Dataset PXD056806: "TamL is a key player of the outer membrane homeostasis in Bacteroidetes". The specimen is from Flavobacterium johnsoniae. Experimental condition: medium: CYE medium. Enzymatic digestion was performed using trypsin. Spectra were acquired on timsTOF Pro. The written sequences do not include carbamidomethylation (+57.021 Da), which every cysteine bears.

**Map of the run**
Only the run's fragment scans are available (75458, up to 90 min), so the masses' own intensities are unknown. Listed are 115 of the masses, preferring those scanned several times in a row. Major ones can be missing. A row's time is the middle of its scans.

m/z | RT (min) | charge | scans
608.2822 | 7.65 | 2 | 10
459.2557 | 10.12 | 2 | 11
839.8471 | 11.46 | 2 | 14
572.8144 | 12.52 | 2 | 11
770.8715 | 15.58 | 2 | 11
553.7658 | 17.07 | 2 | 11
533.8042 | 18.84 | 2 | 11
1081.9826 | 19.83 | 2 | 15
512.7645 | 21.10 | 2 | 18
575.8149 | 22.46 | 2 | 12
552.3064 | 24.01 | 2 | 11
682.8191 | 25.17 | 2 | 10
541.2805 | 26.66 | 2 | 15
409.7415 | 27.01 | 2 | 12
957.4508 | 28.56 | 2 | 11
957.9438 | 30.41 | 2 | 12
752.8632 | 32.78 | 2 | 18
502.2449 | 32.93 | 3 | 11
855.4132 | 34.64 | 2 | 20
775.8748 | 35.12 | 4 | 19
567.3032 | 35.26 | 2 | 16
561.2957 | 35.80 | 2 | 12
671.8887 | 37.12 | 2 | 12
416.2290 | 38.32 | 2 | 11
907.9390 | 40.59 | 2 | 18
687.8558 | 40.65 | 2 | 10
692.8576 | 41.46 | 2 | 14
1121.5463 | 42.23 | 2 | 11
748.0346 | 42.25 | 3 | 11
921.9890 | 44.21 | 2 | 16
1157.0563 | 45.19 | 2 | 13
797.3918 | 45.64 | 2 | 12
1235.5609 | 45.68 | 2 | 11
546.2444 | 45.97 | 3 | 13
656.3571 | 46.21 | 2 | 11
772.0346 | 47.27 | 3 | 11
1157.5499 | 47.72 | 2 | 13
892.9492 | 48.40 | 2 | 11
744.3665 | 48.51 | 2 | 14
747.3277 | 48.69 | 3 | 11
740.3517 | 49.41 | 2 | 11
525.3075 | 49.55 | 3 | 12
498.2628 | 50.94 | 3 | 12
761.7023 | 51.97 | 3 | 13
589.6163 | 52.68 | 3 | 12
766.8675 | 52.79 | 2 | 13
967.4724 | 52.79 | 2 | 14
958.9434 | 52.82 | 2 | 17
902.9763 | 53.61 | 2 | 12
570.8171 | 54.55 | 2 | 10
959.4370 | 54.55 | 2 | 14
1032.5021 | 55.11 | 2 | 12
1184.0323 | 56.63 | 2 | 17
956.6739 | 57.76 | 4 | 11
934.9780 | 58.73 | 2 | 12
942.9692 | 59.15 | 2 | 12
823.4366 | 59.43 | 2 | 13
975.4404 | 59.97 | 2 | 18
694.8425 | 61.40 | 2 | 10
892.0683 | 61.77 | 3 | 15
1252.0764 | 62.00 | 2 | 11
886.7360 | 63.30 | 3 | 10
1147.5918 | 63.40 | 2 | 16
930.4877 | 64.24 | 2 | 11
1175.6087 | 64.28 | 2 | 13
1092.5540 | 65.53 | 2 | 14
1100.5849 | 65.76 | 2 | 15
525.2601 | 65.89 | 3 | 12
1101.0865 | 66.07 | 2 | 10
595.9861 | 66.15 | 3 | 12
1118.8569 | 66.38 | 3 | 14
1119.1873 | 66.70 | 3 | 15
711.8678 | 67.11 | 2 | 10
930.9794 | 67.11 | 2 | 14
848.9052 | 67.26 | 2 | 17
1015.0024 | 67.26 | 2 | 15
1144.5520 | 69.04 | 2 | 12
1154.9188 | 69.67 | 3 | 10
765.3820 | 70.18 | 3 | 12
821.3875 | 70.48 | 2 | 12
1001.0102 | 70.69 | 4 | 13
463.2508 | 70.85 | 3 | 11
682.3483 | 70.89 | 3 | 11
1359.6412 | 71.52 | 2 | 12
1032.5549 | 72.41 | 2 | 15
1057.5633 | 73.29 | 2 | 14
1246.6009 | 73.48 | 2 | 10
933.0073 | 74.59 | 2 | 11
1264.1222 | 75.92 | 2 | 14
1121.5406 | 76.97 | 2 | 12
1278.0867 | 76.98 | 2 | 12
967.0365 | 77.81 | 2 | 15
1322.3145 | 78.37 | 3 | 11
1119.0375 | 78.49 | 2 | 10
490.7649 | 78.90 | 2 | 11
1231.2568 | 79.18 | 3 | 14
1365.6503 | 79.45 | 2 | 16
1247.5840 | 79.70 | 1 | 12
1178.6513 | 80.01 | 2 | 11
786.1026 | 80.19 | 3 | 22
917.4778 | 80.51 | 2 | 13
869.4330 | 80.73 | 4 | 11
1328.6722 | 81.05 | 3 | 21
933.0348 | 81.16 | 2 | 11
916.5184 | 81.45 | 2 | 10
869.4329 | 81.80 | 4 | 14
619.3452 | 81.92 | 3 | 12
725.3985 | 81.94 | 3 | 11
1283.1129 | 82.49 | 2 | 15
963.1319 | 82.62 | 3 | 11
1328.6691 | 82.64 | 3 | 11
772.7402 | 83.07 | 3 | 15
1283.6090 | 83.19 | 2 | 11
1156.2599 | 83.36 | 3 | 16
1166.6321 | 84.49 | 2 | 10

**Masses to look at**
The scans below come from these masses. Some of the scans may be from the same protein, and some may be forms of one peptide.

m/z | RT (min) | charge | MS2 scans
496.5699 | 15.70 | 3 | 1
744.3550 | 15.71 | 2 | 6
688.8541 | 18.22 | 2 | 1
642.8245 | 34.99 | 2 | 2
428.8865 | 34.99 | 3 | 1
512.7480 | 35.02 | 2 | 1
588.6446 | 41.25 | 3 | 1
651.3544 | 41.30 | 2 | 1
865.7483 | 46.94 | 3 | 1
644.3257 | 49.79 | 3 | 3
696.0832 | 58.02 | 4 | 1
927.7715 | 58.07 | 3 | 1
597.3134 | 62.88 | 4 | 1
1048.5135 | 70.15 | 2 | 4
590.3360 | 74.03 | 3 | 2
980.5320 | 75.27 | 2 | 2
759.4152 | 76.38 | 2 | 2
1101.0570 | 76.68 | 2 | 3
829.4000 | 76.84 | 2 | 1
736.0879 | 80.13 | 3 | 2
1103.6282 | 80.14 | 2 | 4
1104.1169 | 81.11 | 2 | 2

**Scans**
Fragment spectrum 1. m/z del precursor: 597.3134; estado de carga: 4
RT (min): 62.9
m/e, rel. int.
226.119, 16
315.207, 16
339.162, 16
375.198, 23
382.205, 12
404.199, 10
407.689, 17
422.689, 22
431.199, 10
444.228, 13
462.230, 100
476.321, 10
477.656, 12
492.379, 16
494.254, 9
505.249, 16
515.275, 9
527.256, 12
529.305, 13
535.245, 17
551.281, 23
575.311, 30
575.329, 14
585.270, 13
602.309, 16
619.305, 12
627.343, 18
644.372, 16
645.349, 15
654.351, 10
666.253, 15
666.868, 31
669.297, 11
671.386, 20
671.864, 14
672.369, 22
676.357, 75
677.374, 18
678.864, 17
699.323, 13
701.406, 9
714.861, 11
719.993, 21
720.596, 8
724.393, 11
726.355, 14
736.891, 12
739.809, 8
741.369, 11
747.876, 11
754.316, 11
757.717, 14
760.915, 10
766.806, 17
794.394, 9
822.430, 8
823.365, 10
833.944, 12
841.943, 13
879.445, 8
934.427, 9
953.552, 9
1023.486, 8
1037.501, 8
Ions assigned:
y3+ +EAR 375.198
y4+ +S 462.230
y5+ +I 575.311
y6+ +T 676.357
b4+ 444.228
b12++ 666.868
y9-NH3+ 1037.501
b2-NH3+ 226.119
Best match: NKNSIISLHPDINTYTISEAR (confidence 0.45); else NKNSILSLHPDINTYTISEAR (confidence 0.45)

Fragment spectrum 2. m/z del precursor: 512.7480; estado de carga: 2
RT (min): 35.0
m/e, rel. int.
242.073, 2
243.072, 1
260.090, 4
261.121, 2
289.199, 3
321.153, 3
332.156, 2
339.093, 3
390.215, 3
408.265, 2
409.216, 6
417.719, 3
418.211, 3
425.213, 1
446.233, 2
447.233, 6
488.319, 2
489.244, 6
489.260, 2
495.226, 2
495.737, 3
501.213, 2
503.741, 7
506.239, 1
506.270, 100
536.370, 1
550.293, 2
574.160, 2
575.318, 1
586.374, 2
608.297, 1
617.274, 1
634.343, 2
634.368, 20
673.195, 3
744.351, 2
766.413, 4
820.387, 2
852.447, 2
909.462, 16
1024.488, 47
Ions assigned:
y3+ +YAR 409.216
y4+ +P 506.270
y5+ +K 634.368
y7+ +SM 852.447
y8+ +G 909.462
b3+ +DGS 260.090
y4-NH3+ 489.244
y7-H2O++ 417.719
y7-NH3++ 418.211
y8-H2O++ 446.233
b3-H2O+ 242.073
b5-H2O+ 501.213
precursor-H2O++ 503.741
precursor+ 1024.488
Best match: DGSMKPYAR (confidence 0.99)

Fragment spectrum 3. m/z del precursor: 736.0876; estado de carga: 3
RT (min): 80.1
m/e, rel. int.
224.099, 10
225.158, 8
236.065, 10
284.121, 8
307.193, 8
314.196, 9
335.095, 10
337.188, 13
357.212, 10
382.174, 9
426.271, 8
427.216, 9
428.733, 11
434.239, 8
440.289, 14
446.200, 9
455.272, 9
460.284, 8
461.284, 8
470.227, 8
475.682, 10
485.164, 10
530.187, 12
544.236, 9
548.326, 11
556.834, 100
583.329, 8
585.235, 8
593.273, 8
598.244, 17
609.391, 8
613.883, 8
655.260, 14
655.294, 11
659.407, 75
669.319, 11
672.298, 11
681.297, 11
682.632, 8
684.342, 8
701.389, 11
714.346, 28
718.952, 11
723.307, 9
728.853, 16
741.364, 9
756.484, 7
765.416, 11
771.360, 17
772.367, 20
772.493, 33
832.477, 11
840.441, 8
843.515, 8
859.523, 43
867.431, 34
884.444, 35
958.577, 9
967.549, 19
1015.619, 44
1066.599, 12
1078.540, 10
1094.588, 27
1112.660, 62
Ions assigned:
y6+ 659.407
y7+ +I 772.493
y8+ +S 859.523
y9+ +V 958.577
y10+ +G 1015.619
y11+ +P 1112.660
y11++ 556.834
b4+ 357.212
b7+ +DQN 714.346
b8+ +G 771.360
b9+ +L 884.444
b11+ +PL 1094.588
y11-NH3++ 548.326
y21-NH3++ 1066.599
b9-NH3+ 867.431
Best match: GLVSDQNGLPLPGVSIIIQGTK (confidence 0.90)

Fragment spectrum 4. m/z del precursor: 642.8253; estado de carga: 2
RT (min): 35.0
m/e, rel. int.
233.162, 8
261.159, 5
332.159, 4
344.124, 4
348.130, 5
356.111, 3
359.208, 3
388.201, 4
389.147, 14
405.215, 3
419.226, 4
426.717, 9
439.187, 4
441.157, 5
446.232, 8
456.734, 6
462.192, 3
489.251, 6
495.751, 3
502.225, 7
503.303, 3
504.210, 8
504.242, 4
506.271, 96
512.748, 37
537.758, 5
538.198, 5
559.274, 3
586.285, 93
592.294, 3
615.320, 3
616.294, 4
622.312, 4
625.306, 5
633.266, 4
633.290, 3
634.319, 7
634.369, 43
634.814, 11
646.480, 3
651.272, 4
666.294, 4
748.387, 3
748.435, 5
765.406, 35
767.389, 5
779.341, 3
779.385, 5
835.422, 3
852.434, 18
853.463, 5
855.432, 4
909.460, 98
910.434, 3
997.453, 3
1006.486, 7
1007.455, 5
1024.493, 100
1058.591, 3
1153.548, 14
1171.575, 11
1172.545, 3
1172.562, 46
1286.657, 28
Relative to scan 2, this peptide measures about 260.15 Da heavier. Shared peaks include that scan's y4+, y5+, y7+ and y8+.
Ions assigned:
y4+ 506.271
y5+ +K 634.369
y6+ +M 765.406
y7+ +S 852.434
y7++ 426.717
y8+ +G 909.460
y9+ +D 1024.493
y9++ 512.748
y10+ +F 1171.575
y10++ 586.285
b2+ +IF 261.159
b6+ 651.272
b7+ +K 779.385
y4-NH3+ 489.251
y6-NH3+ 748.387
y7-NH3+ 835.422
y8-H2O++ 446.232
y9-H2O+ 1006.486
y9-NH3+ 1007.455
y9-NH3++ 504.242
y10-H2O+ 1153.548
b5-H2O+ 502.225
b6-H2O+ 633.266
a2+ 233.162
precursor-NH3++ 634.319
PYA internal 332.159
precursor-NH3++ 13C 634.814
Best match: IFDGSMKPYAR (confidence 0.99)

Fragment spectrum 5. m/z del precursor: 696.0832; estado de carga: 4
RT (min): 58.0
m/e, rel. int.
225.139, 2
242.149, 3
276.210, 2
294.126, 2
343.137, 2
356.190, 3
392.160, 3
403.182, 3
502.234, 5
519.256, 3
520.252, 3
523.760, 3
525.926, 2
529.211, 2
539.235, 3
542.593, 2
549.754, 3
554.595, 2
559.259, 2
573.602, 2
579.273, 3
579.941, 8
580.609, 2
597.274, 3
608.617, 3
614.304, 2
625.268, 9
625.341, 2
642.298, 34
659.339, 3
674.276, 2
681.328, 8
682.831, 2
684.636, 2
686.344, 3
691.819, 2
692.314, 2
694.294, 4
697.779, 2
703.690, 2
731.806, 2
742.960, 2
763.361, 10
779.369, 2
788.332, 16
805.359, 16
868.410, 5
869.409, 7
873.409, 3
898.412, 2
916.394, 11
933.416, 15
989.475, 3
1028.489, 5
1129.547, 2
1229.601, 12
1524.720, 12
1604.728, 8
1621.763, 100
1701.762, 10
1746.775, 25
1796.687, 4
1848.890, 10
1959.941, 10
Ions assigned:
y10+ 1129.547
y12++ +MT 681.328
y13+ +Y 1524.720
y14+ +P 1621.763
y15++ +N 868.410
y15+++ 579.273
y16+ +L 1848.890
b4+ 529.211
b5+ +I 642.298
b6+ +Y 805.359
b7+ +Q 933.416
y14-NH3+ 1604.728
y17-NH3+ 1959.941
b5-NH3+ 625.268
b6-NH3+ 788.332
b7-NH3+ 916.394
b8-H2O+ 1028.489
a5+ 614.304
precursor-NH3++++ 691.819
QL internal 242.149
NNN internal 343.137
QLN internal 356.190
PYM internal 392.160
TTEA internal 403.182
NIYQ internal 519.256
Best match: WNNNIYQLNPYMTTEANHNTSKK (confidence 0.90)

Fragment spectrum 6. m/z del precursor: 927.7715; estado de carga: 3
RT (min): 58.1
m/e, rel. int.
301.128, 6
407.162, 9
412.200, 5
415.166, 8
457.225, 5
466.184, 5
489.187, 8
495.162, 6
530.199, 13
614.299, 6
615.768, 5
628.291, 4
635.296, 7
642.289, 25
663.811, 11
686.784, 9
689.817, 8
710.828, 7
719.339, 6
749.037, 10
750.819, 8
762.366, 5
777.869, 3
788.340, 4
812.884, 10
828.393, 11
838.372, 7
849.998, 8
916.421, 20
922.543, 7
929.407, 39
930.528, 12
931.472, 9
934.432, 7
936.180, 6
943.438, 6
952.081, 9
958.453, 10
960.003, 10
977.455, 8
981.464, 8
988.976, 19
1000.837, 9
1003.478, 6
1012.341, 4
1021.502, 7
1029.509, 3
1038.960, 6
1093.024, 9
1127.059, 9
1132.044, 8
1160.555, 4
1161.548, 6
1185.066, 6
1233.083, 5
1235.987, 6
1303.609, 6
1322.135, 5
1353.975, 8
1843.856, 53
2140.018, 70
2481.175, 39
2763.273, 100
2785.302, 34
Ions assigned:
y17++ 988.976
y18+ +Y 2140.018
y19++ +I 1127.059
y21+ +NN 2481.175
b2+ +WN 301.128
b3+ +N 415.166
b5+ +NI 642.289
b9+ 1160.555
y16-NH3++ 916.421
b6-NH3+ 788.340
a5+ 614.299
Best match: WNNNIYQLNPYMTTEANHNTSKK (confidence 0.90)

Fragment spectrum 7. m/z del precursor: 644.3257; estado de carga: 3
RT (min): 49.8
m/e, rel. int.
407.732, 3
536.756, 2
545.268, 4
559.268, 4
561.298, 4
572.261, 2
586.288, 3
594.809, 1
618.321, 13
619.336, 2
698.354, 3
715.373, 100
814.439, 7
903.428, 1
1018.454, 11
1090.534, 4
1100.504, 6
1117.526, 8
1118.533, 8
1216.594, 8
Ions assigned:
y5+ 561.298
y6+ +G 618.321
y7+ +P 715.373
y8+ +V 814.439
b8+ 903.428
b9+ +D 1018.454
b10+ +V 1117.526
b10++ 559.268
b11+ +V 1216.594
y7-NH3+ 698.354
b10-NH3+ 1100.504
b10+ 13C 1118.533
Best match: GFNNLKNDDVVPGSGLER (confidence 0.90)

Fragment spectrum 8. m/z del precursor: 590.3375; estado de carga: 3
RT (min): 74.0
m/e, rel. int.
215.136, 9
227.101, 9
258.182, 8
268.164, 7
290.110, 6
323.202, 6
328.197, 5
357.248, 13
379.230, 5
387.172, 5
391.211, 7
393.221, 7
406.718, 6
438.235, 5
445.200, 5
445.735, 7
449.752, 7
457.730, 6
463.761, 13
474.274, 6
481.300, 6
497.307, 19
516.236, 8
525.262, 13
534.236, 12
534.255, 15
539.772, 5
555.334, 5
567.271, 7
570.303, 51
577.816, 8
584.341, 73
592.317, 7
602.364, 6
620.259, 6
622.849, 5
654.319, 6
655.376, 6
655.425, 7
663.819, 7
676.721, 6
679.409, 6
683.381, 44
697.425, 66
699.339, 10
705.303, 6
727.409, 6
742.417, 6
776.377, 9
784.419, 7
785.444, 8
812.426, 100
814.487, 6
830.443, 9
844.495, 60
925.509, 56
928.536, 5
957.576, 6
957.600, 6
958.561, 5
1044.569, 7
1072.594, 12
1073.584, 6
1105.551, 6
Ions assigned:
y3+ +PIK 357.248
y5+ +GT[Dehydrated] 497.307
y6+ +S 584.341
y7+ +L 697.425
y8+ +F 844.495
y9+ +I 957.576
b5+ 570.303
b6+ +I 683.381
b7+ +E 812.426
b7++ 406.718
b8+ +I 925.509
y7-H2O+ 679.409
Best match: LRNEGIEIFLSGT[Dehydrated]PIK (confidence 0.75); else LRNEGIEIFLS[Dehydrated]GTPIK (confidence 0.10)

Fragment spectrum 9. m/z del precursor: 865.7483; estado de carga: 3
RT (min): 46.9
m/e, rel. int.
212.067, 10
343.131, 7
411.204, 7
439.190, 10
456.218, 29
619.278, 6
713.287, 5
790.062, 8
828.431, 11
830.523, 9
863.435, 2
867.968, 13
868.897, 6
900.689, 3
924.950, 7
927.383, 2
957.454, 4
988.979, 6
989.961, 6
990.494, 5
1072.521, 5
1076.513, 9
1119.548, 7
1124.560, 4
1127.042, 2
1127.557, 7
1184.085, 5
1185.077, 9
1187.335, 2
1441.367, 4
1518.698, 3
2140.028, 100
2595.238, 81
Compared with scan 6, this peptide measures about 186.07 Da lighter. Recurring here: scan 6's y17++, y18+ and y19++. Moved by the same mass: scan 6's b5+ to 456.218 (b4+ here).
Ions assigned:
y7+ 828.431
y16++ 924.950
y17++ +Q 988.979
y18+ +Y 2140.028
y19++ +I 1127.042
y20++ +N 1184.085
b3+ +NNN 343.131
b4+ +I 456.218
b5+ +Y 619.278
b2-NH3+ 212.067
b4-NH3+ 439.190
b8-NH3+ 957.454
Best match: NNNIYQLNPYMTTEANHNTSKK (confidence 0.90)

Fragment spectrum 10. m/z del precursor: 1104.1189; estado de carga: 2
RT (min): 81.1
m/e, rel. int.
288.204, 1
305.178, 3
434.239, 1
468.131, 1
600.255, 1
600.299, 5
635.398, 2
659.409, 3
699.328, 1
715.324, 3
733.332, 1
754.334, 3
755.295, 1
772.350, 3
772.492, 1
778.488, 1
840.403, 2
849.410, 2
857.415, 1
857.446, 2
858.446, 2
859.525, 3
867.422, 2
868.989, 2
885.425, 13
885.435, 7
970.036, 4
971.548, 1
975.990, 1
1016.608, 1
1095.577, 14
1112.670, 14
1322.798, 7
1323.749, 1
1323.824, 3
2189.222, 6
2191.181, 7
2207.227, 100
Compared with scan 3, this peptide measures about 0.98 Da heavier. The peaks in common include that scan's y6+, y7+, y8+ and y11+. Shifted by that mass: scan 3's b7+ to 715.324, b8+ to 772.350, b9+ to 885.435, b11+ to 1095.577.
Ions assigned:
y3+ +GTK 305.178
y6+ +IIQ 659.409
y7+ +I 772.492
y8+ +S 859.525
y11+ +PGV 1112.670
y13+ +PL 1322.798
b6+ 600.299
b7+ +N[Deamidated] 715.324
b8+ +G 772.350
b9+ +L 885.435
b11+ +PL 1095.577
b8-H2O+ 754.334
b9-H2O+ 867.422
precursor+ 2207.227
Best match: GLVSDQN[Deamidated]GLPLPGVSIIIQGTK (confidence 0.90)

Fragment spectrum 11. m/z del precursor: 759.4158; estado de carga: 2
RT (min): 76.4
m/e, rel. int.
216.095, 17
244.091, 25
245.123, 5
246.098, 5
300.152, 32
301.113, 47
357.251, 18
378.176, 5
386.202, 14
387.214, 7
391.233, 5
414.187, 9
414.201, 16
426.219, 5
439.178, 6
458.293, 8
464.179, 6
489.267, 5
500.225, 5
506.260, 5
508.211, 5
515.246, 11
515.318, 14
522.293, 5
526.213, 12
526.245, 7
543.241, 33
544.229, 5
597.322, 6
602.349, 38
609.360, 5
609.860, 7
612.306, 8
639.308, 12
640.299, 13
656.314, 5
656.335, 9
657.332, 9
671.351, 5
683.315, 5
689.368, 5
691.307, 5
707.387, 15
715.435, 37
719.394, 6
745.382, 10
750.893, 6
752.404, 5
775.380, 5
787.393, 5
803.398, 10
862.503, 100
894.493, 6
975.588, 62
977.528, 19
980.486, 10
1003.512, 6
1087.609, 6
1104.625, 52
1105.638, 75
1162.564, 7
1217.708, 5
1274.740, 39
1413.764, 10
Ions assigned:
y3+ +PIK 357.251
y4+ +T 458.293
y5+ +G 515.318
y6+ +S 602.349
y7+ +L 715.435
y8+ +F 862.503
y9+ +I 975.588
y10+ +E 1104.625
y11+ +I 1217.708
y11++ 609.360
y12+ +G 1274.740
b2+ +NE 244.091
b3+ +G 301.113
b4+ +I 414.201
b5+ +E 543.241
b6+ +I 656.335
b7+ +F 803.398
b9+ +LS 1003.512
y10-NH3+ 1087.609
b5-NH3+ 526.213
b6-NH3+ 639.308
a2+ 216.095
a4+ 386.202
a5+ 515.246
precursor-NH3++ 750.893
y11++ 13C 609.860
Best match: NEGIEIFLSGTPIK (confidence 0.99)

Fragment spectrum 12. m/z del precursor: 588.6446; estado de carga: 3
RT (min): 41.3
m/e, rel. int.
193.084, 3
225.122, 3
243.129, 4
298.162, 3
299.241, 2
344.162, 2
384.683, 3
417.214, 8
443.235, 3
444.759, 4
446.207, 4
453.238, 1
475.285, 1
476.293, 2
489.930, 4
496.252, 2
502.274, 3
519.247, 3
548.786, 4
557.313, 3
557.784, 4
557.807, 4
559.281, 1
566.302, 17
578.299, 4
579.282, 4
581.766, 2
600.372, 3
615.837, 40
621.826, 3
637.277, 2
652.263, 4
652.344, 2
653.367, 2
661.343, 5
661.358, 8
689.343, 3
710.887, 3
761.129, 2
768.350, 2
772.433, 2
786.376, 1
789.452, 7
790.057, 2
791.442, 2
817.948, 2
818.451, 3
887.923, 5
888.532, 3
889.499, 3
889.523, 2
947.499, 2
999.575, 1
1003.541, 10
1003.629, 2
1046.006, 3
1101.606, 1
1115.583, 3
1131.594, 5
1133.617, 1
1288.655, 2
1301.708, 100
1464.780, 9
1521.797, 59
Ions assigned:
y4+ 475.285
y6+ +GE 661.358
y7+ +K 789.452
y8+ +V 888.532
y8++ 444.759
y9+ +D 1003.541
y9++ 502.274
y10+ +Q 1131.594
y10++ 566.302
y11++ +V 615.837
y12+ +A 1301.708
y13+ +Y 1464.780
y14+ +G 1521.797
y15++ +L 817.948
y7-NH3+ 772.433
y10-NH3++ 557.784
b2-H2O+ 225.122
y15++ 13C 818.451
Best match: ELGYAVQDVKGEQLSK (confidence 0.99)

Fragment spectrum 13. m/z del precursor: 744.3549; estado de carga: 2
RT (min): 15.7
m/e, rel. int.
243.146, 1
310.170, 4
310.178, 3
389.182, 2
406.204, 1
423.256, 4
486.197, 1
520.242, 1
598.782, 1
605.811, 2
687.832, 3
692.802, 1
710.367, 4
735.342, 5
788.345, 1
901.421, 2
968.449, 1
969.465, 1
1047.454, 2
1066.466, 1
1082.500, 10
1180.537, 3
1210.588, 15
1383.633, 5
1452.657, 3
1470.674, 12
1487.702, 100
Ions assigned:
y2+ +YK 310.178
y3+ +I 423.256
y6+ +TGE 710.367
y8+ +EE 968.449
y9+ +N 1082.500
y10+ +K 1210.588
y10++ 605.811
b3+ +NYK 406.204
b4+ +N 520.242
b3-NH3+ 389.182
b9-H2O+ 1047.454
precursor-H2O++ 735.342
Best match: NYKNEETGEIYK (confidence 0.99)

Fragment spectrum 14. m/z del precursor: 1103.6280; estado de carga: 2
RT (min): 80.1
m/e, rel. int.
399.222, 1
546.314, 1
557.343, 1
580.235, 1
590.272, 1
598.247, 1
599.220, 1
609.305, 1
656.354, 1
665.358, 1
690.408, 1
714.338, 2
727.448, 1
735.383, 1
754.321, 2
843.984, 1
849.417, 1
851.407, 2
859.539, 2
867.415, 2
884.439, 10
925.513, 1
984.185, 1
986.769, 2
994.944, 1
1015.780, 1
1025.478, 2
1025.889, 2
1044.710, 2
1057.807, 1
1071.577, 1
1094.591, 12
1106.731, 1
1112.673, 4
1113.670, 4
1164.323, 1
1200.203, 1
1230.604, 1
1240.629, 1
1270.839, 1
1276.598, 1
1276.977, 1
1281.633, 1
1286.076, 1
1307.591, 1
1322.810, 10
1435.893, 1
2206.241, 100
Same neutral mass as scan 3, in a different charge state and at about the same time. The peaks in common include that scan's b7+, b9+, b11+, y8+ and y11+.
Ions assigned:
y5+ 546.314
y8+ +SII 859.539
y11+ +PGV 1112.673
y13+ +PL 1322.810
y14+ +L 1435.893
y18++ 925.513
b7+ 714.338
b9+ +GL 884.439
b11+ +PL 1094.591
b9-NH3+ 867.415
precursor+ 2206.241
y11+ 13C 1113.670
Best match: GLVSDQNGLPLPGVSIIIQGTK (confidence 0.90)

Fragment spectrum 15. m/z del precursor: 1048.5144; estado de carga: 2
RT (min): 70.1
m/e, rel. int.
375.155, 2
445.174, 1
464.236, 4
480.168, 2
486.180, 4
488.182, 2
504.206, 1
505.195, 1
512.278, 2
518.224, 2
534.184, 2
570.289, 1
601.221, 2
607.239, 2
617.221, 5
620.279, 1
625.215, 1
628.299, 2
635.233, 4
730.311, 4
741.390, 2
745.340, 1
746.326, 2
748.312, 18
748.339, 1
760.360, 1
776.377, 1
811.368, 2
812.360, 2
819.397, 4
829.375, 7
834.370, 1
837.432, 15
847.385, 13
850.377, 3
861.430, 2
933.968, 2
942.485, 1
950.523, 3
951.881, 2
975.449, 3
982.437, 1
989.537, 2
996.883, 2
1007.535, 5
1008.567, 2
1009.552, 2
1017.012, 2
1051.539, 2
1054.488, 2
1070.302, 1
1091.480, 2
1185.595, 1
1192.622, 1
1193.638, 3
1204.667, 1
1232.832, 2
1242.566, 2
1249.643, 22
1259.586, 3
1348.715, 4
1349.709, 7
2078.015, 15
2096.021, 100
Ions assigned:
y4+ 464.236
y7+ +PLY 837.432
y8+ +L 950.523
y9+ +G 1007.535
y11+ +AN 1192.622
y12+ +G 1249.643
y13+ +V 1348.715
y16++ +EMI 861.430
b4+ 375.155
b6+ +EM 635.233
b7+ +I 748.312
b8+ +V 847.385
b10+ +GA 975.449
b13+ +NGL 1259.586
y9-H2O+ 989.537
b5-H2O+ 486.180
b6-H2O+ 617.221
b7-H2O+ 730.311
b8-H2O+ 829.375
b13-NH3+ 1242.566
a6+ 607.239
a8+ 819.397
precursor+ 2096.021
y13+ 13C 1349.709
Best match: TESGEMIVGANGLPLYTDTK (confidence 0.99)

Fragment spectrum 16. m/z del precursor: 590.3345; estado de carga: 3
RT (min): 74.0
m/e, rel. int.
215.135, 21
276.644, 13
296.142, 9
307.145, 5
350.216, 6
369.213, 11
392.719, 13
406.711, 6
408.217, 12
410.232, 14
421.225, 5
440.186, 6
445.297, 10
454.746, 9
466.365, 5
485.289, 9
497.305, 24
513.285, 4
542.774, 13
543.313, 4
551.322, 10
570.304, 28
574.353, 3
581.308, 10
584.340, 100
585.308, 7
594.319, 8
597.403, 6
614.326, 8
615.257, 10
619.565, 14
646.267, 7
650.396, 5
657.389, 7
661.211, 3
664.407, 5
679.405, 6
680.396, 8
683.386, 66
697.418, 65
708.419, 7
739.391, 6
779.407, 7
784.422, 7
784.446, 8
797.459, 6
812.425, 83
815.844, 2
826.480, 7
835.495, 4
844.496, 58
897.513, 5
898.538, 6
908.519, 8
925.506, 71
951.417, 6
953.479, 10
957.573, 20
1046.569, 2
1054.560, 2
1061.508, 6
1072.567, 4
Ions assigned:
y5+ 497.305
y6+ +S 584.340
y7+ +L 697.418
y8+ +F 844.496
y9+ +I 957.573
b4+ 513.285
b5+ +G 570.304
b6+ +I 683.386
b7+ +E 812.425
b7++ 406.711
b8+ +I 925.506
b9+ +F 1072.567
y7-H2O+ 679.405
y7-NH3+ 680.396
y8-H2O+ 826.480
b5-H2O++ 276.644
b8-NH3++ 454.746
b9-H2O+ 1054.560
a8+ 897.513
Best match: LRNEGIEIFLSGT[Dehydrated]PIK (confidence 0.80); else LRNEGIEIFLS[Dehydrated]GTPIK (confidence 0.05)

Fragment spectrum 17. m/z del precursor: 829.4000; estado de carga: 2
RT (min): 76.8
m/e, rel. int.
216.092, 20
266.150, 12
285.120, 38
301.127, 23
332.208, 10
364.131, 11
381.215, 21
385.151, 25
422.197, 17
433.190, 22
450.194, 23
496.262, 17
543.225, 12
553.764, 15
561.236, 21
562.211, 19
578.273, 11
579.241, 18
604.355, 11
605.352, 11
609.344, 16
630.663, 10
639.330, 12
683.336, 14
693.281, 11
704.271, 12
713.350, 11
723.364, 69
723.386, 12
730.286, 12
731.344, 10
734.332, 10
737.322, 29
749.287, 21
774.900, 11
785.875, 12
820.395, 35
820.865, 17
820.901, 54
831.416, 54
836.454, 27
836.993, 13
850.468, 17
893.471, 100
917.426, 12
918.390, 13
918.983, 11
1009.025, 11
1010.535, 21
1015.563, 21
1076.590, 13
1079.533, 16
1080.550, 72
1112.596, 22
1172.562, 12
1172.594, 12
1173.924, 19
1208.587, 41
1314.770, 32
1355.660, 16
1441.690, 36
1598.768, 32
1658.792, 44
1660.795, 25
Ions assigned:
y3+ +FSK 381.215
y6+ +DLN 723.364
y7+ +I 836.454
y8+ +G 893.471
y9+ +W 1079.533
y10+ +E 1208.587
y11+ +F 1355.660
b4+ 450.194
b5+ +E 579.241
y12-NH3++ 713.350
b3-H2O+ 285.120
b5-H2O+ 561.236
b5-NH3+ 562.211
b8-H2O+ 917.426
b8-NH3+ 918.390
precursor-H2O++ 820.395
precursor-H2O++ 13C 820.901
Best match: TNSFEWGIDLNFSK (confidence 0.99)

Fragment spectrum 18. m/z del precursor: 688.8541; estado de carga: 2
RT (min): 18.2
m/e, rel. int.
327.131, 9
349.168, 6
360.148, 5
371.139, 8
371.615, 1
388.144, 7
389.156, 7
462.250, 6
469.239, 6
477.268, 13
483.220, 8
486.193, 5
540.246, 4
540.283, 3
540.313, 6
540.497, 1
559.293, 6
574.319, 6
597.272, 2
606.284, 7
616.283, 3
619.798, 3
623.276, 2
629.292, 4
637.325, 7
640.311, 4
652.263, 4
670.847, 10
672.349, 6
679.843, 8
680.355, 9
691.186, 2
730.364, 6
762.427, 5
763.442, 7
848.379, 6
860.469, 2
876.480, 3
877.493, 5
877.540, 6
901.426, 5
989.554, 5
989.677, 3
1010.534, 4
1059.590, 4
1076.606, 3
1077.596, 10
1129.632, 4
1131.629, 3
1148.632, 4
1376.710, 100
Ions assigned:
y3+ +SDK 349.168
y4+ +K 477.268
y7+ +ATL 762.427
y8+ +N 876.480
y9+ +L 989.554
y10+ +S 1076.606
y11++ +A 574.319
b4+ 388.144
y11-H2O+ 1129.632
b5-H2O+ 483.220
b6-H2O+ 597.272
b10-H2O+ 1010.534
a4+ 360.148
precursor-H2O++ 679.843
precursor-NH3++ 680.355
Best match: NDASLNATLKSDK (confidence 0.99)

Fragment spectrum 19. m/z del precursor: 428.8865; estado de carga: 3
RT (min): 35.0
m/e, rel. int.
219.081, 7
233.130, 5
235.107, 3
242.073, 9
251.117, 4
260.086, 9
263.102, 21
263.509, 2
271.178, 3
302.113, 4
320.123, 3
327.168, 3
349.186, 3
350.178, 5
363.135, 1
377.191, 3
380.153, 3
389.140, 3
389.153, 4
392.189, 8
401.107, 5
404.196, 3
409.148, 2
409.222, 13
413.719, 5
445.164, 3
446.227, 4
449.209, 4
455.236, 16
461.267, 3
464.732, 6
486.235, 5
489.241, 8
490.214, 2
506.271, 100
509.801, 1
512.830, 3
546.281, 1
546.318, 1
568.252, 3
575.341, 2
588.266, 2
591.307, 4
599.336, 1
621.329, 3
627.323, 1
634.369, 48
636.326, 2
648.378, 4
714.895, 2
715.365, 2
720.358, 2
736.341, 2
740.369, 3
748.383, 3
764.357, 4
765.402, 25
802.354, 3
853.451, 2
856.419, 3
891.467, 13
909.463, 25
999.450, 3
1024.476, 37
The same neutral mass as scan 4, at another charge and at about the same time. Shared peaks include scan 4's y4+, y5+, y6+, y8+ and y9+.
Ions assigned:
y3+ +YAR 409.222
y4+ +P 506.271
y5+ +K 634.369
y6+ +M 765.402
y8+ +GS 909.463
y8++ 455.236
y9+ +D 1024.476
y3-NH3+ 392.189
y4-NH3+ 489.241
y6-NH3+ 748.383
y8-H2O+ 891.467
y8-H2O++ 446.227
SM internal 219.081
YA internal 235.107
DGS internal 260.086
FD internal 263.102
FDG internal 320.123
GSMK internal 404.196
Best match: IFDGSMKPYAR (confidence 0.99)

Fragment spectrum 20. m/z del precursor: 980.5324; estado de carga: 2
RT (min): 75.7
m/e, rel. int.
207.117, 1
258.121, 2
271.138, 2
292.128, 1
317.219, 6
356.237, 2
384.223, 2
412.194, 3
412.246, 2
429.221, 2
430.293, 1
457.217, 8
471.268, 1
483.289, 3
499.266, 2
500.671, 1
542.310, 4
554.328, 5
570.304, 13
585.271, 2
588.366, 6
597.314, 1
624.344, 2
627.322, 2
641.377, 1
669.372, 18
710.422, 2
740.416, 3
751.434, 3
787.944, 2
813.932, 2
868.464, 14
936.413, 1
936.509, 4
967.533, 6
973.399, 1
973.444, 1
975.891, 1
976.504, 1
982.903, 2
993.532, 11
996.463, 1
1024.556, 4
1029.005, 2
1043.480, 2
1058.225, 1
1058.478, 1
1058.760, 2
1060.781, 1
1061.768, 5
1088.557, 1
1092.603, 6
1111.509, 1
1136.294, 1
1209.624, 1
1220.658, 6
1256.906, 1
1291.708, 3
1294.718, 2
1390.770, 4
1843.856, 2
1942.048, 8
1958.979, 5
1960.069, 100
Ions assigned:
y3+ +IGK 317.219
y6+ +GTI 588.366
y7+ +Y 751.434
y9+ +GQ 936.509
y10+ +G 993.532
y11+ +V 1092.603
y12+ +Q 1220.658
y13+ +A 1291.708
y14+ +V 1390.770
y16++ +AI 787.944
b2+ +WA 258.121
b5+ +GAA 457.217
b6+ +I 570.304
b7+ +V 669.372
b8+ +A 740.416
b9+ +Q 868.464
b10+ +V 967.533
b11+ +G 1024.556
b13+ +GQ 1209.624
y10-NH3+ 976.504
a5+ 429.221
a6+ 542.310
a7+ 641.377
precursor+ 1960.069
AGAA internal 271.138
Best match: WAGAAIVAQVGGQYGTIIGK (confidence 0.98)

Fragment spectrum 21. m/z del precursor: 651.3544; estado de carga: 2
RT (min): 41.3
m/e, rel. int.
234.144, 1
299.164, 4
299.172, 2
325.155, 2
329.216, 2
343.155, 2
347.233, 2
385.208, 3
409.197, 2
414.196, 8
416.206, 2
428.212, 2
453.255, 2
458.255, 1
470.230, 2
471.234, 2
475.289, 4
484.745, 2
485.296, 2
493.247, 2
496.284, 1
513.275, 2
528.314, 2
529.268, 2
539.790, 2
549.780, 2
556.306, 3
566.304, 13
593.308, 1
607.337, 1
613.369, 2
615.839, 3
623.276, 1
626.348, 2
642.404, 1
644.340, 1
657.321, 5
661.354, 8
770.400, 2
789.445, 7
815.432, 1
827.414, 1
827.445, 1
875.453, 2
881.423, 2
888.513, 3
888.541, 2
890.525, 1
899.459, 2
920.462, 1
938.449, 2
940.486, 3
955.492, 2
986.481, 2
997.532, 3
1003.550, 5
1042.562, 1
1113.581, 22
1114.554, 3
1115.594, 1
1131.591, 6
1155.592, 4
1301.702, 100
Against scan 12, this peptide measures about 462.22 Da lighter. Recurring here: that scan's y4+, y6+, y7+, y8+, y9+, y10+, y10++ and y11++.
Ions assigned:
y2+ +SK 234.144
y3+ +L 347.233
y4+ +Q 475.289
y6+ +GE 661.354
y7+ +K 789.445
y8+ +V 888.513
y9+ +D 1003.550
y10+ +Q 1131.591
y10++ 566.304
y11++ +V 615.839
b3+ +AVQ 299.172
b4+ +D 414.196
b5+ +V 513.275
b8+ +KGE 827.414
b9+ +Q 955.492
b11+ +LS 1155.592
y3-H2O+ 329.216
y4-NH3+ 458.255
y10-H2O+ 1113.581
y10-NH3+ 1114.554
y11-NH3++ 607.337
b9-NH3+ 938.449
precursor+ 1301.702
GEQL internal 428.212
Best match: AVQDVKGEQLSK (confidence 0.99)

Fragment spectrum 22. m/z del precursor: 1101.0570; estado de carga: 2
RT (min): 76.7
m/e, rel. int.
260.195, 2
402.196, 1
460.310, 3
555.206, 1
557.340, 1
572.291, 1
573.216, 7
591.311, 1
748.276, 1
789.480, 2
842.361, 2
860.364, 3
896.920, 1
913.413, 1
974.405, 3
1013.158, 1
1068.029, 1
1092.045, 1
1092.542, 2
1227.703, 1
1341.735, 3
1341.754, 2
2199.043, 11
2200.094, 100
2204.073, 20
Ions assigned:
y2+ +LK 260.195
y4+ +TV 460.310
y7+ +ESL 789.480
y11+ 1227.703
y12+ +N 1341.735
b6+ 573.216
b9+ +SSI 860.364
b10+ +N 974.405
b6-H2O+ 555.206
b9-H2O+ 842.361
precursor-H2O++ 1092.045
precursor-NH3++ 1092.542
Best match: DN[Deamidated]GDGISSINPNNIESLTVLK (confidence 0.80)

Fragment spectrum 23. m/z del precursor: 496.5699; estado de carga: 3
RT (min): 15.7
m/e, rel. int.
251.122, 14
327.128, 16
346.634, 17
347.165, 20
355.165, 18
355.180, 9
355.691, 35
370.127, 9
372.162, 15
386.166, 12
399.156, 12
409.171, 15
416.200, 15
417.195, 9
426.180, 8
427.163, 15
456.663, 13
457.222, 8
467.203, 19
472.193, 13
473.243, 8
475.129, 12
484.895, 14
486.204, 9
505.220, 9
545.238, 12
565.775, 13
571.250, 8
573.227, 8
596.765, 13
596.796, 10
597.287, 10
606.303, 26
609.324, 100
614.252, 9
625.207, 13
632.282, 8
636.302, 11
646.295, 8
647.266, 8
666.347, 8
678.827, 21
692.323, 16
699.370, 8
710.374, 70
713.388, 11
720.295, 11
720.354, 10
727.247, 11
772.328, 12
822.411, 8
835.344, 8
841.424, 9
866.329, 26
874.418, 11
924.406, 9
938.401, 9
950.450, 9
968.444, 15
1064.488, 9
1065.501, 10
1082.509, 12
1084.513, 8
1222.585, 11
Same neutral mass as scan 13, in a different charge state and at about the same time. The peaks in common include scan 13's y6+, y8+ and y9+.
Ions assigned:
y5+ 609.324
y6+ +T 710.374
y6++ 355.691
y8+ +EE 968.444
y9+ +N 1082.509
y8-H2O+ 950.450
y9-H2O+ 1064.488
y10-H2O++ 596.796
y10-NH3++ 597.287
y11-NH3++ 678.827
Best match: NYKNEETGEIYK (confidence 0.90)

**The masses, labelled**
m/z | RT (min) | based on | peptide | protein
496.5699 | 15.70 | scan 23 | NYKNEETGEIYK | TonB-linked outer membrane protein, SusC/RagA family (A0A1M5IDF3)
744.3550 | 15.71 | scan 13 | NYKNEETGEIYK | TonB-linked outer membrane protein, SusC/RagA family (A0A1M5IDF3)
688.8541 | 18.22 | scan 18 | NDASLNATLKSDK | TonB-linked outer membrane protein, SusC/RagA family (A0A1M5IDF3)
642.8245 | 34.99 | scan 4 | IFDGSMKPYAR | TonB-linked outer membrane protein, SusC/RagA family (A0A1M5IDF3)
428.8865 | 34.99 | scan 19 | IFDGSMKPYAR | TonB-linked outer membrane protein, SusC/RagA family (A0A1M5IDF3)
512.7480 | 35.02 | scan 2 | DGSMKPYAR | TonB-linked outer membrane protein, SusC/RagA family (A0A1M5IDF3)
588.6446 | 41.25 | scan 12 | ELGYAVQDVKGEQLSK | TonB-linked outer membrane protein, SusC/RagA family (A0A1M5IDF3)
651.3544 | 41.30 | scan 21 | AVQDVKGEQLSK | TonB-linked outer membrane protein, SusC/RagA family (A0A1M5IDF3)
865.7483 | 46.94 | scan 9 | NNNIYQLNPYMTTEANHNTSKK | TonB-linked outer membrane protein, SusC/RagA family (A0A1M5IDF3)
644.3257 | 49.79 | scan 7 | GFNNLKNDDVVPGSGLER | TonB-linked outer membrane protein, SusC/RagA family (A0A1M5IDF3)
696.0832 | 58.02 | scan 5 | WNNNIYQLNPYMTTEANHNTSKK | TonB-linked outer membrane protein, SusC/RagA family (A0A1M5IDF3)
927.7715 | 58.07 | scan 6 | WNNNIYQLNPYMTTEANHNTSKK | TonB-linked outer membrane protein, SusC/RagA family (A0A1M5IDF3)
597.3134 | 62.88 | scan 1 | NKNSIISLHPDINTYTISEAR (I or L uncertain) | TonB-linked outer membrane protein, SusC/RagA family (A0A1M5IDF3)
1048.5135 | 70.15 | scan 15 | TESGEMIVGANGLPLYTDTK | TonB-linked outer membrane protein, SusC/RagA family (A0A1M5IDF3)
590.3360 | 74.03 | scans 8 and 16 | LRNEGIEIFLSGT[Dehydrated]PIK (site uncertain) | TonB-linked outer membrane protein, SusC/RagA family (A0A1M5IDF3)
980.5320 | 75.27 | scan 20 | WAGAAIVAQVGGQYGTIIGK | TonB-linked outer membrane protein, SusC/RagA family (A0A1M5IDF3)
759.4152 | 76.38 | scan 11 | NEGIEIFLSGTPIK | TonB-linked outer membrane protein, SusC/RagA family (A0A1M5IDF3)
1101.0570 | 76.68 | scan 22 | DN[Deamidated]GDGISSINPNNIESLTVLK (uncertain) | TonB-linked outer membrane protein, SusC/RagA family (A0A1M5IDF3), if the peptide is right
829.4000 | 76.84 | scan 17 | TNSFEWGIDLNFSK | TonB-linked outer membrane protein, SusC/RagA family (A0A1M5IDF3)
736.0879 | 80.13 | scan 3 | GLVSDQNGLPLPGVSIIIQGTK | TonB-linked outer membrane protein, SusC/RagA family (A0A1M5IDF3)
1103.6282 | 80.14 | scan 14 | GLVSDQNGLPLPGVSIIIQGTK | TonB-linked outer membrane protein, SusC/RagA family (A0A1M5IDF3)
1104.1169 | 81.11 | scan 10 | GLVSDQN[Deamidated]GLPLPGVSIIIQGTK | TonB-linked outer membrane protein, SusC/RagA family (A0A1M5IDF3)

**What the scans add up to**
- Scans 1, 2, 3, 4, 5, 6, 7, 8, 9, 10, 11, 12, 13, 14, 15, 16, 17, 18, 19, 20, 21 and 23: 16 peptides of TonB-linked outer membrane protein, SusC/RagA family (SAMN05444388_10231, A0A1M5IDF3). These scans cover residues 22-43, 111-126, 314-324, 357-387, 432-466, 755-825 and 830-849 of its 1058 residues. Scan 22 may belong here too.